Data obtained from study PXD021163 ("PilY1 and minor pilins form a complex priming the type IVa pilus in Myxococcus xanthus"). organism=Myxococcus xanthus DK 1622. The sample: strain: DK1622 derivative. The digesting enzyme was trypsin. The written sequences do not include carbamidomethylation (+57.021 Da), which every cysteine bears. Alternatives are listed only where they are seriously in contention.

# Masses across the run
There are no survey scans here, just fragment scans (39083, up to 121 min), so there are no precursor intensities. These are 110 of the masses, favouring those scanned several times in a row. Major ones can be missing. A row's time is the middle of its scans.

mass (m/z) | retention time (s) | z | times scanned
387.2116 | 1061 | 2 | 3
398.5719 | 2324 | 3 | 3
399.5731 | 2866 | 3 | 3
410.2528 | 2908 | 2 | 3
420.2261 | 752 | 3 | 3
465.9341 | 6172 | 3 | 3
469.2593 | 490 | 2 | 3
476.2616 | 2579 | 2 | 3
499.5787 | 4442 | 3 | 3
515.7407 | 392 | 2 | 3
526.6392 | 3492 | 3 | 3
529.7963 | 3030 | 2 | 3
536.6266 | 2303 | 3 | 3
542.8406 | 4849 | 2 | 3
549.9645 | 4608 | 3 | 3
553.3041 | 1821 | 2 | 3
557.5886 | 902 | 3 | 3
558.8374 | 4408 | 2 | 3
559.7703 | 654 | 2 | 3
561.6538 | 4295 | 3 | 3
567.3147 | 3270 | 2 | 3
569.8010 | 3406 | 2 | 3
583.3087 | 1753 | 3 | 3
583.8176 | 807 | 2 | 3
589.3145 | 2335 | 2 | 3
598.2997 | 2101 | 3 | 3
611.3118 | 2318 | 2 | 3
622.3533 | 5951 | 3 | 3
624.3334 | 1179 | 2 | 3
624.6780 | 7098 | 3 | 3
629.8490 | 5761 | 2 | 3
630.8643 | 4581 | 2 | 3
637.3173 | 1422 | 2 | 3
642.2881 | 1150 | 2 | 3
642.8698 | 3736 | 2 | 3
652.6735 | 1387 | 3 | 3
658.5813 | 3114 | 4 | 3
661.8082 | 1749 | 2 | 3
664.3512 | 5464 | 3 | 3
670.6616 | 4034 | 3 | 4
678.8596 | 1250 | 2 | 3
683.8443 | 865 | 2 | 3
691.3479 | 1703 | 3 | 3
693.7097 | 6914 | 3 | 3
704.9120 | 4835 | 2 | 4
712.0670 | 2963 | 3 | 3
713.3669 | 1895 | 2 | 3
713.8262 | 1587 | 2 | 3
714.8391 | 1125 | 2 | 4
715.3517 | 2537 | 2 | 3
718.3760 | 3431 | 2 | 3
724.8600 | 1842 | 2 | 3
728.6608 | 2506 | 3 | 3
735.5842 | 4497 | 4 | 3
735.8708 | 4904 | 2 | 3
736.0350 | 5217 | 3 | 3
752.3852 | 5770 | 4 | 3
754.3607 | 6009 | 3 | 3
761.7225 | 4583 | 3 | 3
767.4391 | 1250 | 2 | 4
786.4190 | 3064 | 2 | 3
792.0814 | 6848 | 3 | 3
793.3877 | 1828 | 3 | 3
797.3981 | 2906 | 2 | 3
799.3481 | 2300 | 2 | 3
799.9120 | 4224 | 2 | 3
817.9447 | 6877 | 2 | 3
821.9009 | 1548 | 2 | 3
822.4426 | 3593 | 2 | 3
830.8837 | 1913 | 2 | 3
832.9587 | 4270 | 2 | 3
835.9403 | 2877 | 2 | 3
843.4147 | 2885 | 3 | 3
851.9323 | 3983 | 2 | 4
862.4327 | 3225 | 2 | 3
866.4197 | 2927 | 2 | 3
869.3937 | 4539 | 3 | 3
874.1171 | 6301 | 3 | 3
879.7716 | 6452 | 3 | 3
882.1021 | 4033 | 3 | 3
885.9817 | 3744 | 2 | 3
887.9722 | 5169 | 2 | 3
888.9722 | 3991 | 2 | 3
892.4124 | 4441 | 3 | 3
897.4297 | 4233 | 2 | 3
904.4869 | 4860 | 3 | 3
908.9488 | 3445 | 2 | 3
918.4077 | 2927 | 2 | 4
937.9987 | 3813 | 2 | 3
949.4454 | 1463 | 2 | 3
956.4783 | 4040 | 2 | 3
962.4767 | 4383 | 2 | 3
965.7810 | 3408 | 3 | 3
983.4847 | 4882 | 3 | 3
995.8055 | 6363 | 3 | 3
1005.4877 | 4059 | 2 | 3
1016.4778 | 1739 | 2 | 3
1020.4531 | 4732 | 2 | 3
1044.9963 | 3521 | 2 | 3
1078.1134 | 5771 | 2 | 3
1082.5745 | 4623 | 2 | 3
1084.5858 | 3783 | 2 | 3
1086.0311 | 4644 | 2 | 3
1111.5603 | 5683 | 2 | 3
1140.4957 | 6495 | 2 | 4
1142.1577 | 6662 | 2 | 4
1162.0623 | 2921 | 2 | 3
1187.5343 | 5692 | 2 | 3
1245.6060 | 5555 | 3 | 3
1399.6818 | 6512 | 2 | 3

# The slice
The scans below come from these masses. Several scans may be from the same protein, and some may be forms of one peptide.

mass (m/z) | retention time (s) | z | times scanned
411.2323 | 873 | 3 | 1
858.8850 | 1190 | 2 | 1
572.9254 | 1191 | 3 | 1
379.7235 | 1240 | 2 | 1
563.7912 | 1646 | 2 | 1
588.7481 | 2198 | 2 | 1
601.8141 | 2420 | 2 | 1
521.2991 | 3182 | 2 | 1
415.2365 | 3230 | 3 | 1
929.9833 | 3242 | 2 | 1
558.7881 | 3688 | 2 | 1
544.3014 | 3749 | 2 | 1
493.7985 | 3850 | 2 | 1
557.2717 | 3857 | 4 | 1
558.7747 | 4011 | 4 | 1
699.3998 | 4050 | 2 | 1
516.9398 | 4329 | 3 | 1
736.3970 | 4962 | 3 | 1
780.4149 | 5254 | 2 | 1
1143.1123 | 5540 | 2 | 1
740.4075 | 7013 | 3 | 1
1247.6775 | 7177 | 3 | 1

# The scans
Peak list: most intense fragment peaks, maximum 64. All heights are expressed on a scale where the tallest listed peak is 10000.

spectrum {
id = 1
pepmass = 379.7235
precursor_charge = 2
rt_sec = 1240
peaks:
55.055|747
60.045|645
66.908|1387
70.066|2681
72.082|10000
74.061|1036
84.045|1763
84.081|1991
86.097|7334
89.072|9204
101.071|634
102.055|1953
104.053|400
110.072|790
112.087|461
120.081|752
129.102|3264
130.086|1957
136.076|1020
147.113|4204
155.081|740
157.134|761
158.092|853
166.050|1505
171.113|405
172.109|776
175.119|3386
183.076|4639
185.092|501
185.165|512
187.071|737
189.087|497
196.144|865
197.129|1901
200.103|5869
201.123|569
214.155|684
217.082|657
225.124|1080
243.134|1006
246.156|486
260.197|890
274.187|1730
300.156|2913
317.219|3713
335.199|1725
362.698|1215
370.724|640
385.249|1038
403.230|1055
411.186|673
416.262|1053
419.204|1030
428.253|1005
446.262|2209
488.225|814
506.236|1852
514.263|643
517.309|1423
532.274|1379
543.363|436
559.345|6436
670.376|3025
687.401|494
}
What each peak is: 86.097 immonium L/I, 559.345 y5, 200.103 b2, 183.076 b2-17, 147.113 y1, 317.219 y3, 129.102 y1-18, 670.376 y6-17, 300.156 LEG internal, 446.262 y4, 84.081 immonium K-17, 130.086 y1-17, 102.055 immonium E, 84.045 immonium E-18, 335.199 y6-18^2, 428.253 y4-18, 260.197 y2, 172.109 a2, 101.071 immonium Q, 687.401 y6
Best candidate: AQLEGLK
Chance of being right: 99%
Source protein: Orotate phosphoribosyltransferase (pyrE, Q1D3H4)

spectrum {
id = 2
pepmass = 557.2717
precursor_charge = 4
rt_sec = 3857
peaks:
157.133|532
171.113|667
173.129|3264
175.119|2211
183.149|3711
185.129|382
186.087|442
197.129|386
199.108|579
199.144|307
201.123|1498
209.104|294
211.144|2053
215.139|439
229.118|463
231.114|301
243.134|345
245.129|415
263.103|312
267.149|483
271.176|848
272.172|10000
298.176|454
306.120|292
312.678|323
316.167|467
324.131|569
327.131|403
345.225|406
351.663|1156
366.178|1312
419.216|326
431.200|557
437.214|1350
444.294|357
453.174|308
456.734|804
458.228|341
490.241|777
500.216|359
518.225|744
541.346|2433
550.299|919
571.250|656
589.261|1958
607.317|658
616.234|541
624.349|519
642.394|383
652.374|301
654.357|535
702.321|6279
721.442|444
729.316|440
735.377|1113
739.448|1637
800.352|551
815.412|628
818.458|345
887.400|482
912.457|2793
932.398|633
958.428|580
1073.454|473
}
What each peak is: 272.172 y2, 175.119 y1, 201.123 a2, 437.214 b4, 366.178 b3, 735.377 b7, 550.299 b5, 490.241 b9-18^2, 607.317 b6, 324.131 HAD internal, 887.400 y7, 229.118 b2, 453.174 EHAD internal
Best candidate: DLHALGQFDGTALYEHADPR
Chance of being right: 99%
Source protein: 1,4-alpha-glucan branching enzyme GlgB (glgB, Q1D654)

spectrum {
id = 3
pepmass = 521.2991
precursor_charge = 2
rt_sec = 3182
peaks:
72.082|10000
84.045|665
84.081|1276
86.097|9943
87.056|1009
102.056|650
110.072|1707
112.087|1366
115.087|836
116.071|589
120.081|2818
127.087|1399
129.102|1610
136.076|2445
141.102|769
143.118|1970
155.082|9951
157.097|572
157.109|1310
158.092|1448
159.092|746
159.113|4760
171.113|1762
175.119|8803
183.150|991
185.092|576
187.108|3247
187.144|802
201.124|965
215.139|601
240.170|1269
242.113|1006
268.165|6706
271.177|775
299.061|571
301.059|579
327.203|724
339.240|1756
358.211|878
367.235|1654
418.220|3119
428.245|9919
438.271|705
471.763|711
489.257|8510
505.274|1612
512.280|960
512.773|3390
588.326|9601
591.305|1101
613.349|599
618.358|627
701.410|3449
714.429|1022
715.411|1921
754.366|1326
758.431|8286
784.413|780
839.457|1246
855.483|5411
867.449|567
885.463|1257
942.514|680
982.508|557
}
What each peak is: 72.082 immonium V, 155.082 PG internal, 86.097 immonium L/I, 428.245 y8^2, 588.326 y5, 175.119 y1, 489.257 y4, 758.431 y7, 268.165 PGL internal, 855.483 y8, 159.113 a2, 701.410 y6, 187.108 b2, 418.220 y3, 143.118 GL-28 internal, 171.113 GL internal, 367.235 PGLV internal, 158.092 y1-17, 127.087 PG-28 internal, 112.087 immonium R-17, 157.109 y1-18, 242.113 SPG internal, 159.092 immonium W, 471.763 y9^2, 438.271 PGLVA internal, 942.514 y9, 185.092 SP internal, 157.097 SP-28 internal
Best candidate: VSPGLVAGWR
Chance of being right: 90%
Source protein: Outer membrane protein beta-barrel domain-containing protein (MXAN_4976, Q1D2J1)
Looks chimeric with: RTWFYLR, 2+, precursor 521.28. Ions: 591.305 b4, 754.366 b5, 784.413 y5, 867.449 b6, 885.463 y6

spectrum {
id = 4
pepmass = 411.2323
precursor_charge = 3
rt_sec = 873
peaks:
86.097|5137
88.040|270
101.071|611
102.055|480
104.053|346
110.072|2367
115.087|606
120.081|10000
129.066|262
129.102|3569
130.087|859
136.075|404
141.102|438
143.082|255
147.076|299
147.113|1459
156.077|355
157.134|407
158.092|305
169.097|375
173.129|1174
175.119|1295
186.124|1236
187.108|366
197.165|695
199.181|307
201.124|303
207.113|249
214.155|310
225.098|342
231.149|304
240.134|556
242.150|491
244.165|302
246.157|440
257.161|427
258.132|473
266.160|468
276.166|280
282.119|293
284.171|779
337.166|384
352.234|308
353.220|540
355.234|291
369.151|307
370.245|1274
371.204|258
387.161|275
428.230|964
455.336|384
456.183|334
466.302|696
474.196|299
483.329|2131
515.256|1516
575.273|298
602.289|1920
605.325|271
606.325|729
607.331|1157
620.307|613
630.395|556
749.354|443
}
What each peak is: 120.081 b2-18^2, 86.097 immonium L/I, 129.102 y1-18, 110.072 immonium H, 483.329 b4, 602.289 y6, 515.256 y5, 147.113 y1, 370.245 b3, 428.230 y4, 130.087 y1-17, 284.171 y2, 466.302 b4-17, 101.071 immonium Q, 240.134 b2-17, 630.395 b5, 353.220 b3-17, 242.150 QI internal, 258.132 y5^2, 266.160 y2-18, 749.354 y7, 257.161 b2, 455.336 a4, 225.098 SH internal, 214.155 QI-28 internal, 352.234 b3-18, 369.151 SGSH internal, 282.119 GSH internal, 355.234 QIL internal, 371.204 y3
Best candidate: KQILFSSGSHK
Chance of being right: 99%
Source protein: OmpA domain protein (MXAN_5194, Q1D1X6)

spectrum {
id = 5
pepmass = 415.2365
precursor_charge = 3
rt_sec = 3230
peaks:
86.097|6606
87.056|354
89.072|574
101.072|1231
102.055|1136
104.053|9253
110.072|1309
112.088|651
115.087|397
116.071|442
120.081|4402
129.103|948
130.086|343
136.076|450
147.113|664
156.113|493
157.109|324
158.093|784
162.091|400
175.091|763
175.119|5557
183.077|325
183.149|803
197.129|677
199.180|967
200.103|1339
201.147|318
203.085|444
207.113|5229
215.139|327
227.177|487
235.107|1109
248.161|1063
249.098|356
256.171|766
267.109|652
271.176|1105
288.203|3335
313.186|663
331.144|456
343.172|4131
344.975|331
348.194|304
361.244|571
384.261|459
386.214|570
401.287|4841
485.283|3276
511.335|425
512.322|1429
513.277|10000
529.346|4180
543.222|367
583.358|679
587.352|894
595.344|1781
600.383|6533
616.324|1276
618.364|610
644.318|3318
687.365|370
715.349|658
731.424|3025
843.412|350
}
What each peak is: 513.277 b5, 104.053 immonium M, 86.097 immonium L/I, 600.383 y5, 175.119 y1, 401.287 y3, 529.346 y4, 343.172 b3, 288.203 y2, 644.318 b6, 485.283 a5, 731.424 y6, 512.322 y4-17, 200.103 AQ internal, 616.324 a6, 101.072 immonium Q, 271.176 y2-17, 199.180 LL-28 internal, 158.093 y1-17, 175.091 MA-28 internal, 583.358 y5-17, 313.186 AQL internal, 715.349 b7, 112.088 immonium R-17, 227.177 LL internal, 384.261 y3-17, 331.144 MAQ internal, 203.085 MA internal, 511.335 y4-18, 687.365 a7, 843.412 b8, 157.109 y1-18, 201.147 y3^2
Best candidate: RADAVMAQLLR
Chance of being right: 50%
Runners-up: RADAVMAQLIR (50%)
Source protein: OmpA domain protein (MXAN_5194, Q1D1X6)

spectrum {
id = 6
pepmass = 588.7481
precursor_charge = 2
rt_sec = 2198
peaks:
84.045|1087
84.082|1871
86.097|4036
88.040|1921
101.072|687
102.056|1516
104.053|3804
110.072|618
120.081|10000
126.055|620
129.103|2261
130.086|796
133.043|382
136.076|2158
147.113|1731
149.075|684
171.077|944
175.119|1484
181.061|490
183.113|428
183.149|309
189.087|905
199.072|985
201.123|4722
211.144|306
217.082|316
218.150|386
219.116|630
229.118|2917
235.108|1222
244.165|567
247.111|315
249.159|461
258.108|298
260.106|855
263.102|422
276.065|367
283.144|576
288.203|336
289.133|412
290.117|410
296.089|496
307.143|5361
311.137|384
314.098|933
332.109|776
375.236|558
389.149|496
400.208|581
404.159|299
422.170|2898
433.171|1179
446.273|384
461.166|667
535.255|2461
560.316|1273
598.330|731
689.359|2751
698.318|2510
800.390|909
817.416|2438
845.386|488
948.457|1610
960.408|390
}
What each peak is: 120.081 immonium F, 307.143 y2, 86.097 immonium L/I, 422.170 y3, 698.318 y5, 535.255 y4, 129.103 y1-18, 136.076 immonium Y, 88.040 immonium D, 84.082 immonium K-17, 147.113 y1, 102.056 a1, 235.108 DF-28 internal, 84.045 immonium E-18, 199.072 b2-18, 314.098 b3-18, 189.087 a2, 130.086 y1-17, 332.109 b3, 461.166 b4-18, 283.144 FY-28 internal, 389.149 IDC internal, 845.386 y6, 263.102 DF internal, 289.133 y2-18, 290.117 y2-17, 960.408 y7, 311.137 FY internal, 133.043 immonium C(cam), 276.065 DC internal, 217.082 b2, 404.159 y3-18
Best candidate: ESDFYIDCK
Chance of being right: 99%
Source protein: Orotate phosphoribosyltransferase (pyrE, Q1D3H4)
Looks chimeric with: DLMQENASLR, 2+, precursor 588.79. Ions: 175.119 y1, 229.118 b2, 288.203 y2, 375.236 y3, 446.273 y4, 560.316 y5, 689.359 y6, 817.416 y7, 948.457 y8

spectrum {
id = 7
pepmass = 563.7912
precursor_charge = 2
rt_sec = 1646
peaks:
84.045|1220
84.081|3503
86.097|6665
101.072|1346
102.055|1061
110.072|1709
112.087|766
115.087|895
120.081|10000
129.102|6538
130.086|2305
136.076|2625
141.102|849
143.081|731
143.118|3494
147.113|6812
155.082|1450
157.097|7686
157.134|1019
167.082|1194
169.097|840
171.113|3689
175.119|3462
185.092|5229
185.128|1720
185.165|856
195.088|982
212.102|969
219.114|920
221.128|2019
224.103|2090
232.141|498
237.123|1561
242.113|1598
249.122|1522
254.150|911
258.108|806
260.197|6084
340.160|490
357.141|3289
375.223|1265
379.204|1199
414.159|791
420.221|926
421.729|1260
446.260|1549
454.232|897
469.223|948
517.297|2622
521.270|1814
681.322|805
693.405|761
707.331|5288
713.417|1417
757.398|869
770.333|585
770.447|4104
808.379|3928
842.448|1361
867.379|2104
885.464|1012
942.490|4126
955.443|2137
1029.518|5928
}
What each peak is: 157.097 a2, 147.113 y1, 86.097 immonium L/I, 129.102 y1-18, 260.197 y2, 1029.518 y11, 185.092 b2, 942.490 y10, 770.447 y8, 171.113 VA internal, 84.081 immonium K-17, 143.118 VA-28 internal, 357.141 b4, 517.297 y5, 130.086 y1-17, 867.379 b10, 224.103 b3-18, 242.113 b3, 446.260 y4, 155.082 GP internal, 713.417 y7, 375.223 y3, 167.082 b2-18, 885.464 y9, 254.150 GPV internal, 454.232 PVAAD internal, 115.087 AA-28 internal, 258.108 AAD internal, 681.322 b8, 414.159 b5, 143.081 AA internal
Best candidate: PSGDGPVAADLK
Chance of being right: 99%
Source protein: Lipoprotein (MXAN_5700, Q1D0I5)

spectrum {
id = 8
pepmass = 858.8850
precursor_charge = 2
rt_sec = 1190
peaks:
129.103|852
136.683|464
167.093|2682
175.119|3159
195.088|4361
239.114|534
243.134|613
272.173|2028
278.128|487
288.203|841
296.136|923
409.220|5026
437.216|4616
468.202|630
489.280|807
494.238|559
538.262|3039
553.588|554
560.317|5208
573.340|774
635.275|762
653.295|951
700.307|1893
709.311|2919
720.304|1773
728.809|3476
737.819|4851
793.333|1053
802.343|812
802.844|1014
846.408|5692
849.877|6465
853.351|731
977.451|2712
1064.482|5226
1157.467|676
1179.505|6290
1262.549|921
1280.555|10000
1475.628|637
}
What each peak is: 1280.555 y12, 849.877 precursor-18^2, 1179.505 y11, 846.408 y8, 1064.482 y10, 560.317 y5, 409.220 a4, 737.819 y14^2, 437.216 b4, 195.088 GH internal, 728.809 y14-18^2, 175.119 y1, 538.262 b5, 709.311 y13^2, 977.451 y9, 167.093 GH-28 internal, 700.307 y13-18^2, 793.333 y15-18^2, 802.844 y15^2 13C, 653.295 b6, 296.136 GHT internal, 1262.549 y12-18, 288.203 y2, 802.343 y15^2, 489.280 y4, 635.275 b6-18, 853.351 b8-18, 1157.467 b11, 243.134 b2, 239.114 HT internal, 278.128 GHT-18 internal
Best candidate: IEGHTDSMGNDASNLR
Chance of being right: 99%
Source protein: OmpA domain protein (MXAN_5194, Q1D1X6)

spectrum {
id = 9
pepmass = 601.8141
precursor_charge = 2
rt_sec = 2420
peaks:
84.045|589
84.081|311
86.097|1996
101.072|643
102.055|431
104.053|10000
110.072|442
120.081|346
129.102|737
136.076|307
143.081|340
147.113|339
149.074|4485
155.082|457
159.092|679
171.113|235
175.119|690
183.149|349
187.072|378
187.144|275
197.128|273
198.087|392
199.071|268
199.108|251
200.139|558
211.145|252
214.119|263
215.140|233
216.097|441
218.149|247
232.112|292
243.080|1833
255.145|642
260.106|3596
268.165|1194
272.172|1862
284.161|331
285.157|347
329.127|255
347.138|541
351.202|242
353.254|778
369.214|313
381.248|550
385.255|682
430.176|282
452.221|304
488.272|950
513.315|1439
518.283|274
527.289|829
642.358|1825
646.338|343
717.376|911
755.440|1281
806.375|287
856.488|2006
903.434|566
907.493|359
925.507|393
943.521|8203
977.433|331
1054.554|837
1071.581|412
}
What each peak is: 104.053 immonium M, 943.521 y8, 260.106 b2, 856.488 y7, 86.097 immonium L/I, 272.172 y2, 243.080 b2-17, 642.358 y5, 513.315 y4, 755.440 y6, 1054.554 y9-17, 527.289 y9-18^2, 175.119 y1, 385.255 y3, 101.072 immonium Q, 255.145 y2-17, 84.045 immonium E-18, 347.138 b3, 216.097 QS internal, 102.055 immonium E, 1071.581 y9, 925.507 y8-18, 198.087 QS-18 internal, 183.149 LP-28 internal, 232.112 a2, 430.176 b4-18, 187.144 TL-28 internal, 197.128 TL-18 internal, 329.127 b3-18, 211.145 LP internal, 215.140 TL internal
Best candidate: MQSTLEQLPR
Chance of being right: 99%
Source protein: Lipoprotein (MXAN_5700, Q1D0I5)

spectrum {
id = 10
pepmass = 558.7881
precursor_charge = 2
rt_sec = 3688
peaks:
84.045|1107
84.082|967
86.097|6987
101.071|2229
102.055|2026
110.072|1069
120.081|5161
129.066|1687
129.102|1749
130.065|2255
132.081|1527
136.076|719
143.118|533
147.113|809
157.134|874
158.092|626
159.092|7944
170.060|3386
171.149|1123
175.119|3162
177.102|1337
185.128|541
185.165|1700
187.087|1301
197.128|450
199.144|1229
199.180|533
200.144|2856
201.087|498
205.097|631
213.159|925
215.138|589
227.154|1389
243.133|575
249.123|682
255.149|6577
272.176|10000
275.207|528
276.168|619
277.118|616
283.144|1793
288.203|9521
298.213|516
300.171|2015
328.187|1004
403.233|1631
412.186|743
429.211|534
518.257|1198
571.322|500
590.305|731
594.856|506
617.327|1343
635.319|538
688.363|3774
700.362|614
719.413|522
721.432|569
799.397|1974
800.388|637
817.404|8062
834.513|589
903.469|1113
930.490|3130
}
What each peak is: 272.176 a2, 288.203 y2, 817.404 y7, 159.092 immonium W, 86.097 immonium L/I, 688.363 y6, 175.119 y1, 930.490 y8, 102.055 immonium E, 300.171 b2, 799.397 y7-18, 403.233 y3, 617.327 y5, 518.257 y4, 84.045 immonium E-18, 158.092 y1-17, 215.138 LE-28 internal, 243.133 LE internal, 429.211 b3, 201.087 EA internal
Best candidate: WLEAVDDLR
Chance of being right: 99%
Source protein: Lipoprotein (MXAN_5700, Q1D0I5)

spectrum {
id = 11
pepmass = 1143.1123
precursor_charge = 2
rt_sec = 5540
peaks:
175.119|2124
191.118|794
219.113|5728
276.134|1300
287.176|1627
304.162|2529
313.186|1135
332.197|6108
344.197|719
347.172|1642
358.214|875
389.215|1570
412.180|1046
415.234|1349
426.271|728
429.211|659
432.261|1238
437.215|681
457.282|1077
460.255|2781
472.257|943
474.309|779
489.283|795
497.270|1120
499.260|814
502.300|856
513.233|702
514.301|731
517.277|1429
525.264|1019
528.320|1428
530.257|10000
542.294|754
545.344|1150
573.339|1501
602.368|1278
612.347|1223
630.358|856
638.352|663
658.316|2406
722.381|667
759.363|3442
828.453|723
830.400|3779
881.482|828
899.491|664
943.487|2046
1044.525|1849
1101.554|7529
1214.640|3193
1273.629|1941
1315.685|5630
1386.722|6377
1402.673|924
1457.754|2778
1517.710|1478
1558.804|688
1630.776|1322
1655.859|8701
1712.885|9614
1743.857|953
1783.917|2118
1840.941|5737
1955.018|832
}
What each peak is: 530.257 y4, 1712.885 y17, 1655.859 y16, 1101.554 y10, 1386.722 y13, 332.197 b3, 1840.941 y19, 219.113 b2, 1315.685 y12, 830.400 y7, 759.363 y6, 1214.640 y11, 1457.754 y14, 304.162 y2, 658.316 y5, 175.119 y1, 1783.917 y18, 943.487 y8, 1044.525 y9, 573.339 b6, 602.368 a7, 612.347 b7-18, 545.344 a6, 630.358 b7, 502.300 b5, 881.482 b10-18, 191.118 a2, 474.309 a5, 513.233 y4-17, 1558.804 y15, 899.491 b10
Best candidate: FALLGAGPTAATLGTLATQPEER
Chance of being right: 99%
Source protein: Lipoprotein (MXAN_5700, Q1D0I5)

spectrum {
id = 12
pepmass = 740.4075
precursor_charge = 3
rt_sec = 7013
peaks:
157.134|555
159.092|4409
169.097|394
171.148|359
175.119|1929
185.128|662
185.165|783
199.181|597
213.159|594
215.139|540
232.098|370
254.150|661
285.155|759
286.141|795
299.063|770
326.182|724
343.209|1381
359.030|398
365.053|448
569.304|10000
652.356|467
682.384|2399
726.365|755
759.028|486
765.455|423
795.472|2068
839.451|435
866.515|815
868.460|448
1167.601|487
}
What each peak is: 569.304 y5, 159.092 immonium W, 682.384 y6, 795.472 y7, 175.119 y1, 343.209 y3, 866.515 y8, 286.141 VGE internal, 185.165 VL-28 internal, 285.155 y5^2, 326.182 y3-17, 185.128 AL internal, 254.150 b3-18, 213.159 VL internal, 157.134 AL-28 internal, 652.356 b7-18, 765.455 b8-18, 169.097 PA internal
Best candidate: ATVGEVLLSPEAWALLPEPAR
Chance of being right: 90%
Source protein: Tetratricopeptide repeat protein (MXAN_4545, Q1D3R0)

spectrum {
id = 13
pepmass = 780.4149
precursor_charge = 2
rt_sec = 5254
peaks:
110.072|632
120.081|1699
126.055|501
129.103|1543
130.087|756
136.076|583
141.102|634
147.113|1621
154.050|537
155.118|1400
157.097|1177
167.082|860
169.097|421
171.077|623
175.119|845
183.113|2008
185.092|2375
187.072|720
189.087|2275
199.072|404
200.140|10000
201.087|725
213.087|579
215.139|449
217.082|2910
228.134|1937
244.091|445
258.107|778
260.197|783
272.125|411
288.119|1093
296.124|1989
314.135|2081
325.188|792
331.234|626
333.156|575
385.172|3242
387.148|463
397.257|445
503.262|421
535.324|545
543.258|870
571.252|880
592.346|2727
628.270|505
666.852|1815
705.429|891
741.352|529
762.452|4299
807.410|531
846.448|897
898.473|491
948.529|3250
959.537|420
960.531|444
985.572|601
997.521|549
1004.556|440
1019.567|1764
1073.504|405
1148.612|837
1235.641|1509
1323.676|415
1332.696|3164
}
What each peak is: 200.140 a2, 762.452 y8, 948.529 y9, 385.172 PSEA internal, 1332.696 y13, 217.082 SE internal, 592.346 y6, 185.092 PS internal, 189.087 SE-28 internal, 314.135 PSE internal, 296.124 PSE-18 internal, 228.134 b2, 666.852 y13^2, 1019.567 y10, 120.081 immonium F, 147.113 y1, 129.103 y1-18, 1235.641 y12, 157.097 PS-28 internal, 288.119 SEA internal, 705.429 y7, 571.252 PSEAW internal, 167.082 PS-18 internal, 1148.612 y11, 325.188 b3, 260.197 y2, 130.087 y1-17, 201.087 EA internal, 331.234 y3, 333.156 GGFA internal, 535.324 y5, 628.270 PSEAWG internal, 199.072 SE-18 internal
Best candidate: NLPSEAWGIGGFAIK
Chance of being right: 99%
Source protein: Lipoprotein (MXAN_5700, Q1D0I5)

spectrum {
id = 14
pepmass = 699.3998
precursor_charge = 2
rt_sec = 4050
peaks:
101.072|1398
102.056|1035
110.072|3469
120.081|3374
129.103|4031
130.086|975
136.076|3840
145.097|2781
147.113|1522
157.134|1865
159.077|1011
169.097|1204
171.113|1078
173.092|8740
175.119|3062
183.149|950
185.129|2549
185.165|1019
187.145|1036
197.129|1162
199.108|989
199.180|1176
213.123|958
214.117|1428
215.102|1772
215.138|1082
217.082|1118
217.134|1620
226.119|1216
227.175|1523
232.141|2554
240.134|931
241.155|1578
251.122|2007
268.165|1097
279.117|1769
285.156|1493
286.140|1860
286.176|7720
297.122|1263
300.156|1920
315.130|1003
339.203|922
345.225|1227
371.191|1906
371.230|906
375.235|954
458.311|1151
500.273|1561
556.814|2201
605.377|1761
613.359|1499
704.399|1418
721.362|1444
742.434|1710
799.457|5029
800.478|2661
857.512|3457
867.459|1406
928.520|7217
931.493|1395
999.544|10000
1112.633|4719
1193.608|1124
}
What each peak is: 999.544 y9, 173.092 b2, 286.176 b3, 799.457 y7, 110.072 immonium H, 120.081 immonium F, 175.119 y1, 145.097 a2, 232.141 y2, 185.129 AL internal, 556.814 y10^2, 371.191 LAEG internal, 157.134 AL-28 internal, 605.377 y5, 742.434 y6, 500.273 y9^2, 227.175 LL internal, 613.359 y11^2, 345.225 y3, 199.180 LL-28 internal, 458.311 y4, 268.165 b3-18, 171.113 IG internal, 102.056 immonium E
Best candidate: TALLAEGHFLIGR
Chance of being right: 99%
Source protein: Orotate phosphoribosyltransferase (pyrE, Q1D3H4)

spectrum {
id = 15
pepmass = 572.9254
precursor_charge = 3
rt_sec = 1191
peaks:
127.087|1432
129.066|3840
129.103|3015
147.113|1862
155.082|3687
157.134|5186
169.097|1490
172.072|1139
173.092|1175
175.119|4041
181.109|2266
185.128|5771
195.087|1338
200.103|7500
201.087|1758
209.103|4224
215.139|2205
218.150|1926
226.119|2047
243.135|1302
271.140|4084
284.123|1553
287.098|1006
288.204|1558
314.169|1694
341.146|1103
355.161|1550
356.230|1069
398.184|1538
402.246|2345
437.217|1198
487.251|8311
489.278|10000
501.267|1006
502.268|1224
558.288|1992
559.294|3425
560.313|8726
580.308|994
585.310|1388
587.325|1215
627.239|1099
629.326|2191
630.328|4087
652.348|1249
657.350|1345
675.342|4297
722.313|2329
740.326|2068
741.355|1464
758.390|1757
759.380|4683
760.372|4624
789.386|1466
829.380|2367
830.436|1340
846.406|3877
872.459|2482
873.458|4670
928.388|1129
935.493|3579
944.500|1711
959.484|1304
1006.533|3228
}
The same neutral mass as scan 8, in a different charge state and at about the same time. Recurring here: that scan's b2, b4, y1, y2, y4, y5 and y8.
What each peak is: 489.278 y4, 560.313 y5, 675.342 y6, 175.119 y1, 846.406 y8, 829.380 y8-17, 402.246 y3, 722.313 b7-18, 215.139 a2, 740.326 b7, 288.204 y2, 789.386 y7, 243.135 b2, 437.217 b4, 928.388 b9, 287.098 GND internal
Best candidate: IEGHTDSMGNDASNLR
Chance of being right: 99%
Source protein: OmpA domain protein (MXAN_5194, Q1D1X6)

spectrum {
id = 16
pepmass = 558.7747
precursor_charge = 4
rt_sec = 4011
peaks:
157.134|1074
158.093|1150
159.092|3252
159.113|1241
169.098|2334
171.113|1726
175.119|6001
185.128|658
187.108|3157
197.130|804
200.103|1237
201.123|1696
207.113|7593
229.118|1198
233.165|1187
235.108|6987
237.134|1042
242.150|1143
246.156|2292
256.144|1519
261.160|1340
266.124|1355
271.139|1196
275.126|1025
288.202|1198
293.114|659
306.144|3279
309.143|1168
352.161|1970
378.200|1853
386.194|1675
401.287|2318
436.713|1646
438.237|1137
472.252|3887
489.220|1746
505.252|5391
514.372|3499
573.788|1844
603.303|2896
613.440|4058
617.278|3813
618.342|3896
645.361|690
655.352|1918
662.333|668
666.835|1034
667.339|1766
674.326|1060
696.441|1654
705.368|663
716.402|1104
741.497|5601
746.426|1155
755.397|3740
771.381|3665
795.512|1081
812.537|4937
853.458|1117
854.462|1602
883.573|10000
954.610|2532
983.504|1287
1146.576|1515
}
What each peak is: 175.119 y1, 505.252 y4, 617.278 b5, 755.397 y6, 159.092 immonium W, 187.108 a2, 352.161 b3, 378.200 y6^2, 573.788 y9^2, 489.220 b4, 854.462 y7, 1146.576 y9, 983.504 y8, 309.143 b5^2, 158.093 y1-17, 666.835 y11^2
Best candidate: DVHHQPWSVYEVHLGSWR
Chance of being right: 99%
Source protein: 1,4-alpha-glucan branching enzyme GlgB (glgB, Q1D654)
Looks chimeric with: YAAAQVLLLR, 2+, precursor 559.34. Ions: 235.108 b2, 288.202 y2, 306.144 b3, 401.287 y3, 514.372 y4, 613.440 y5, 741.497 y6, 812.537 y7, 883.573 y8, 954.610 y9

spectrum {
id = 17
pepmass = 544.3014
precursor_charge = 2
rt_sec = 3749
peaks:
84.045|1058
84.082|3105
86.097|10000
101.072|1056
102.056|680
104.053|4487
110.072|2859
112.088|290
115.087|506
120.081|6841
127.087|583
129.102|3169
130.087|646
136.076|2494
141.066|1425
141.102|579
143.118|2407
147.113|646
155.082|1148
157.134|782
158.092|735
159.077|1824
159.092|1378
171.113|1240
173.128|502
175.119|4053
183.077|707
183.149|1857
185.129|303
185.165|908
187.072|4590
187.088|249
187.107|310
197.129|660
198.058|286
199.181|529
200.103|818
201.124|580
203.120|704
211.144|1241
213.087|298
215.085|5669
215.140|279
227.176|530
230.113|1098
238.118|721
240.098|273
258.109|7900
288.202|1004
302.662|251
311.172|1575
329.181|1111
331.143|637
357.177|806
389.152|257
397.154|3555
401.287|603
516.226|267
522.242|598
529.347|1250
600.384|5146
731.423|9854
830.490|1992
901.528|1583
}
What each peak is: 86.097 immonium L/I, 731.423 y6, 258.109 b3, 600.384 y5, 187.072 b2, 104.053 immonium M, 175.119 y1, 143.118 AV-28 internal, 830.490 y7, 159.077 a2, 901.528 y8, 529.347 y4, 171.113 AV internal, 329.181 a4, 230.113 a3, 84.045 immonium Q-17, 101.072 immonium Q, 288.202 y2, 200.103 AQ internal, 357.177 b4, 158.092 y1-17, 331.143 MAQ internal, 401.287 y3, 227.176 LL internal, 199.181 LL-28 internal, 112.088 immonium R-17, 240.098 b3-18
Best candidate: ADAVMAQLLR
Chance of being right: 50%
Runners-up: ADAVMAQLIR (50%)
Source protein: OmpA domain protein (MXAN_5194, Q1D1X6)

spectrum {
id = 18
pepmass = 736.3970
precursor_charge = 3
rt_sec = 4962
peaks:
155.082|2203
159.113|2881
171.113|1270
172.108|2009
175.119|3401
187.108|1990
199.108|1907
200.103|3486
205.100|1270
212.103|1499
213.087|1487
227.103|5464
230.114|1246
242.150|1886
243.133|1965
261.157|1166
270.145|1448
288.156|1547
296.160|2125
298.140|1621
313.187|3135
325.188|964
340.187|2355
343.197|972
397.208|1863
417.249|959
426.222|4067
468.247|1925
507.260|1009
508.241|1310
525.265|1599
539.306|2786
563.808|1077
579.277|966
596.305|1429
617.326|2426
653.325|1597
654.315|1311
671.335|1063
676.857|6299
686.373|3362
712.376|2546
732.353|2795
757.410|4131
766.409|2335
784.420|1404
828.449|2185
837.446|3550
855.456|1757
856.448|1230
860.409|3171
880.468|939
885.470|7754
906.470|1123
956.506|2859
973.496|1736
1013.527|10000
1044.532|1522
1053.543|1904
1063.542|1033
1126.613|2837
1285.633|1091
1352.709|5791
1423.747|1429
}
What each peak is: 1013.527 y11, 885.470 y9, 676.857 y14^2, 1352.709 y14, 227.103 PE internal, 757.410 y7, 426.222 y4, 837.446 b9-18, 200.103 b2, 175.119 y1, 686.373 y6, 313.187 b3, 956.506 y10, 1126.613 y12, 539.306 y5, 712.376 y15^2, 340.187 PEL internal, 766.409 b8-18, 828.449 y8, 296.160 b3-17, 172.108 a2, 243.133 LE internal, 468.247 PELGA internal, 199.108 PE-28 internal, 242.150 AGI internal, 397.208 PELG internal, 855.456 b9, 298.140 APE internal, 525.265 b5-18, 653.325 b7-18, 212.103 TAG-18 internal, 596.305 b6-18, 1423.747 y15, 784.420 b8, 654.315 b7-17, 171.113 GI internal, 205.100 y4-17^2, 230.114 TAG internal, 563.808 y12^2, 671.335 b7, 1063.542 b11-18, 343.197 TAGI internal
Best candidate: QALETAGIAPELGAGAAFLGGHR
Chance of being right: 90%
Source protein: Lipoprotein (MXAN_5700, Q1D0I5)

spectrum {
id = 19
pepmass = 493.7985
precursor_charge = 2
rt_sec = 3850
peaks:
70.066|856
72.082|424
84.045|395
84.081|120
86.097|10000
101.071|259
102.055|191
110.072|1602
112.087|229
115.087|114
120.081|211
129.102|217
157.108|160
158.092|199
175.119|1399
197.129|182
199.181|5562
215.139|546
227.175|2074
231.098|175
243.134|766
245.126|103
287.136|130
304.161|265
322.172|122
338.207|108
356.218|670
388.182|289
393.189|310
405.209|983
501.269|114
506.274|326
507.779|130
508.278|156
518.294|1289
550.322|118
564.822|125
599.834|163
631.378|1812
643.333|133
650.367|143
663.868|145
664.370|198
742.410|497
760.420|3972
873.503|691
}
What each peak is: 86.097 immonium L/I, 199.181 a2, 760.420 y6, 227.175 b2, 631.378 y5, 175.119 y1, 518.294 y4, 405.209 y3, 243.134 LE internal, 873.503 y7, 356.218 b3, 215.139 LT internal, 742.410 y6-18, 84.045 immonium E-18, 388.182 y3-17, 304.161 y2, 112.087 immonium R-17, 158.092 y1-17, 102.055 immonium E, 197.129 LT-18 internal, 231.098 TE internal, 157.108 y1-18, 287.136 y2-17, 501.269 y4-17, 338.207 b3-18
Best candidate: LLELLTER
Chance of being right: 99%
Source protein: Orotate phosphoribosyltransferase (pyrE, Q1D3H4)

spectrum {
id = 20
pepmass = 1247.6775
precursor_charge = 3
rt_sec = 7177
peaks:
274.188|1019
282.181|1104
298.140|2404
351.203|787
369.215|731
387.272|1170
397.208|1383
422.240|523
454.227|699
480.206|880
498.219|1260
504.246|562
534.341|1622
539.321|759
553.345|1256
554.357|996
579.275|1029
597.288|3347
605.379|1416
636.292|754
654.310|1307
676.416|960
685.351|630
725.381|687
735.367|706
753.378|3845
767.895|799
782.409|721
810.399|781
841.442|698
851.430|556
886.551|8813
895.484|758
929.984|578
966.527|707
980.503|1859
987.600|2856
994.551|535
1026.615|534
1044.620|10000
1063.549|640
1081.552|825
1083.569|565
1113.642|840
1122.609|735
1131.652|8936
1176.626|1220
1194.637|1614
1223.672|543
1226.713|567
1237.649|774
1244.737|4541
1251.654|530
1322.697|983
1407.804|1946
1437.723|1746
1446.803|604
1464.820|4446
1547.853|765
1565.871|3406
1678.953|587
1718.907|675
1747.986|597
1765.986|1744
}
What each peak is: 1044.620 y10, 1131.652 y11, 886.551 y8, 1244.737 y12, 1464.820 y14, 753.378 b8, 1565.871 y15, 597.288 b6, 987.600 y9, 298.140 b3, 1407.804 y13, 980.503 b11, 1437.723 b16, 1765.986 y17, 534.341 y4, 1194.637 b13, 605.379 y5, 397.208 PEAV internal, 654.310 b7, 498.219 b5, 1176.626 b13-18, 387.272 y3, 282.181 PLA internal, 579.275 b6-18, 274.188 y2, 1322.697 b15, 676.416 y6, 480.206 b5-18, 1113.642 y11-18, 1081.552 b12, 810.399 b9, 1547.853 y15-18, 539.321 PLASAV internal, 369.215 PLAS internal, 782.409 a9, 735.367 b8-18, 454.227 PEAVG internal, 725.381 a8, 1718.907 b19, 1063.549 b12-18, 1446.803 y14-18, 1747.986 y17-18, 1678.953 y16, 1026.615 y10-18, 1251.654 b14
Best candidate: EAPEAVGVGGLTLGADPLASAVSLTGYLSGTPLAAFIVR
Chance of being right: 99%
Source protein: Orotate phosphoribosyltransferase (pyrE, Q1D3H4)

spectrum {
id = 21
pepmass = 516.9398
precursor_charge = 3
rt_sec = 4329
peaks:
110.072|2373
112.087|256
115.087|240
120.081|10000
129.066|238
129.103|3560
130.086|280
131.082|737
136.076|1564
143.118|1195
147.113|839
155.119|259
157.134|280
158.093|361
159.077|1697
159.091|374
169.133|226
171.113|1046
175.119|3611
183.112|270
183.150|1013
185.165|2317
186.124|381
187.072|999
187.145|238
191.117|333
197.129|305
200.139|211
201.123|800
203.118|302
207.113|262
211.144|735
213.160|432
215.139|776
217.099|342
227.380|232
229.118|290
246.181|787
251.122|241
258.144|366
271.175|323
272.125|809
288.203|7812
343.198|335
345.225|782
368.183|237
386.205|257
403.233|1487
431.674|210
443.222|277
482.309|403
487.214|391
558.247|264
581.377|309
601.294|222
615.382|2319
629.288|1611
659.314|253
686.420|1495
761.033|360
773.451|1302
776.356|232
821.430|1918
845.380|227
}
What each peak is: 120.081 immonium F, 288.203 y2, 175.119 y1, 615.382 y5, 185.165 VL-28 internal, 159.077 a2, 629.288 b7, 686.420 y6, 403.233 y3, 773.451 y7, 143.118 AV-28 internal, 171.113 AV internal, 187.072 b2, 201.123 LD-28 internal, 213.160 VL internal, 487.214 b5, 186.124 GK internal, 258.144 SAV internal, 158.093 y1-17, 271.175 y2-17, 229.118 LD internal, 558.247 b6, 386.205 y3-17, 112.087 immonium R-17, 129.066 AG internal, 776.356 b8, 845.380 b9-18, 601.294 a7
Best candidate: DAGKDAAFSAVLDLR
Chance of being right: 99%
Source protein: Lipoprotein (MXAN_5700, Q1D0I5)

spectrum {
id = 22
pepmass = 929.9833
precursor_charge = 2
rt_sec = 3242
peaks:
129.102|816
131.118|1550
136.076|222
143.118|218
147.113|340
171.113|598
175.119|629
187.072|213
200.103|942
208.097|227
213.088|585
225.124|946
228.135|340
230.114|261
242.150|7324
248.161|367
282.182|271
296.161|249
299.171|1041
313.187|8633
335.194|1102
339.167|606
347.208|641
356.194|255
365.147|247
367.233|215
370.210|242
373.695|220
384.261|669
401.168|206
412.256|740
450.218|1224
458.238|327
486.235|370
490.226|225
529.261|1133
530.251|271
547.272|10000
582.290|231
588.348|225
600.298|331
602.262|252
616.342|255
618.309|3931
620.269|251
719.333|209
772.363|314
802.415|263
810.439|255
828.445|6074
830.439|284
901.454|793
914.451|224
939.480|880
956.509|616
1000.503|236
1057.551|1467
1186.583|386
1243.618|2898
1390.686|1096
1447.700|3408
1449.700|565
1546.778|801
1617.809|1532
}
What each peak is: 547.272 y5, 313.187 b3, 242.150 b2, 828.445 y8, 618.309 y6, 1447.700 y14, 1243.618 y12, 1617.809 y16, 1057.551 y10, 450.218 y4, 529.261 y5-18, 335.194 y3, 1390.686 y13, 299.171 QAV internal, 225.124 b2-17, 200.103 QA internal, 939.480 y9-17, 129.102 y1-18, 1546.778 y15, 412.256 b4, 384.261 a4, 956.509 y9, 171.113 AV internal, 213.088 PN[Deamidated] internal, 248.161 y2, 228.135 AVG internal, 147.113 y1, 600.298 y6-18, 282.182 PIA internal, 530.251 y5-17, 802.415 b8, 230.114 TQ internal, 810.439 y8-18, 616.342 b6, 356.194 QAVG internal, 296.161 b3-17, 588.348 a6, 143.118 AV-28 internal, 187.072 GE internal, 401.168 PN[Deamidated]ST internal
Best candidate: IQAVGFGETQPIAPN[Deamidated]STK
Chance of being right: 99%
Source protein: OmpA domain protein (MXAN_5194, Q1D1X6)

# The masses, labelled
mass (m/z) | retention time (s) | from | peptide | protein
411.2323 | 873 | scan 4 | KQILFSSGSHK | OmpA domain protein (Q1D1X6)
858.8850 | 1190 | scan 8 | IEGHTDSMGNDASNLR | OmpA domain protein (Q1D1X6)
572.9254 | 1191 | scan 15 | IEGHTDSMGNDASNLR | OmpA domain protein (Q1D1X6)
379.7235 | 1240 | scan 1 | AQLEGLK | pyrE
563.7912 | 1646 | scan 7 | PSGDGPVAADLK | Lipoprotein (Q1D0I5)
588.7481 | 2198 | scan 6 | ESDFYIDCK | pyrE
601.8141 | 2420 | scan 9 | MQSTLEQLPR | Lipoprotein (Q1D0I5)
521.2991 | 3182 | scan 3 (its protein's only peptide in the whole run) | VSPGLVAGWR | Outer membrane protein beta-barrel domain-containing protein (Q1D2J1) (rests on one peptide)
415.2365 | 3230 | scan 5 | RADAVMAQLLR (I or L uncertain) | OmpA domain protein (Q1D1X6)
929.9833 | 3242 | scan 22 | IQAVGFGETQPIAPN[Deamidated]STK | OmpA domain protein (Q1D1X6)
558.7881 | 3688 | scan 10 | WLEAVDDLR | Lipoprotein (Q1D0I5)
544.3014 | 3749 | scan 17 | ADAVMAQLLR (I or L uncertain) | OmpA domain protein (Q1D1X6)
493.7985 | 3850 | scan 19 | LLELLTER | pyrE
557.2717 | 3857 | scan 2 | DLHALGQFDGTALYEHADPR | glgB
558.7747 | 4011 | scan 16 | DVHHQPWSVYEVHLGSWR | glgB
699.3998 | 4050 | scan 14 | TALLAEGHFLIGR | pyrE
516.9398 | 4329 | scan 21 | DAGKDAAFSAVLDLR | Lipoprotein (Q1D0I5)
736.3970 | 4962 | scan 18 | QALETAGIAPELGAGAAFLGGHR | Lipoprotein (Q1D0I5)
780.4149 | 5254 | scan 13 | NLPSEAWGIGGFAIK | Lipoprotein (Q1D0I5)
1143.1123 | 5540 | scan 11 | FALLGAGPTAATLGTLATQPEER | Lipoprotein (Q1D0I5)
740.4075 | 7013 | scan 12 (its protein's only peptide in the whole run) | ATVGEVLLSPEAWALLPEPAR | Tetratricopeptide repeat protein (Q1D3R0) (rests on one peptide)
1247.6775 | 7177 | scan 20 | EAPEAVGVGGLTLGADPLASAVSLTGYLSGTPLAAFIVR | pyrE

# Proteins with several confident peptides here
- Scans 1, 6, 14, 19 and 20: 5 peptides of Orotate phosphoribosyltransferase (pyrE, Q1D3H4). These scans cover residues 12-19, 33-41, 43-55, 64-102 and 146-152 of its 188 residues.
- Scans 2 and 16: 2 peptides of 1,4-alpha-glucan branching enzyme GlgB (glgB, Q1D654). These scans cover residues 245-262 and 353-372 of its 734 residues.
- Scans 4, 5, 8, 15, 17 and 22: 5 peptides of OmpA domain protein (MXAN_5194, Q1D1X6). These scans cover residues 368-378, 406-421, 426-436 and 444-461 of its 476 residues.
- Scans 7, 9, 10, 11, 13, 18 and 21: 7 peptides of Lipoprotein (MXAN_5700, Q1D0I5). These scans cover residues 101-123, 186-208, 387-396, 455-481, 489-503 and 509-517 of its 551 residues.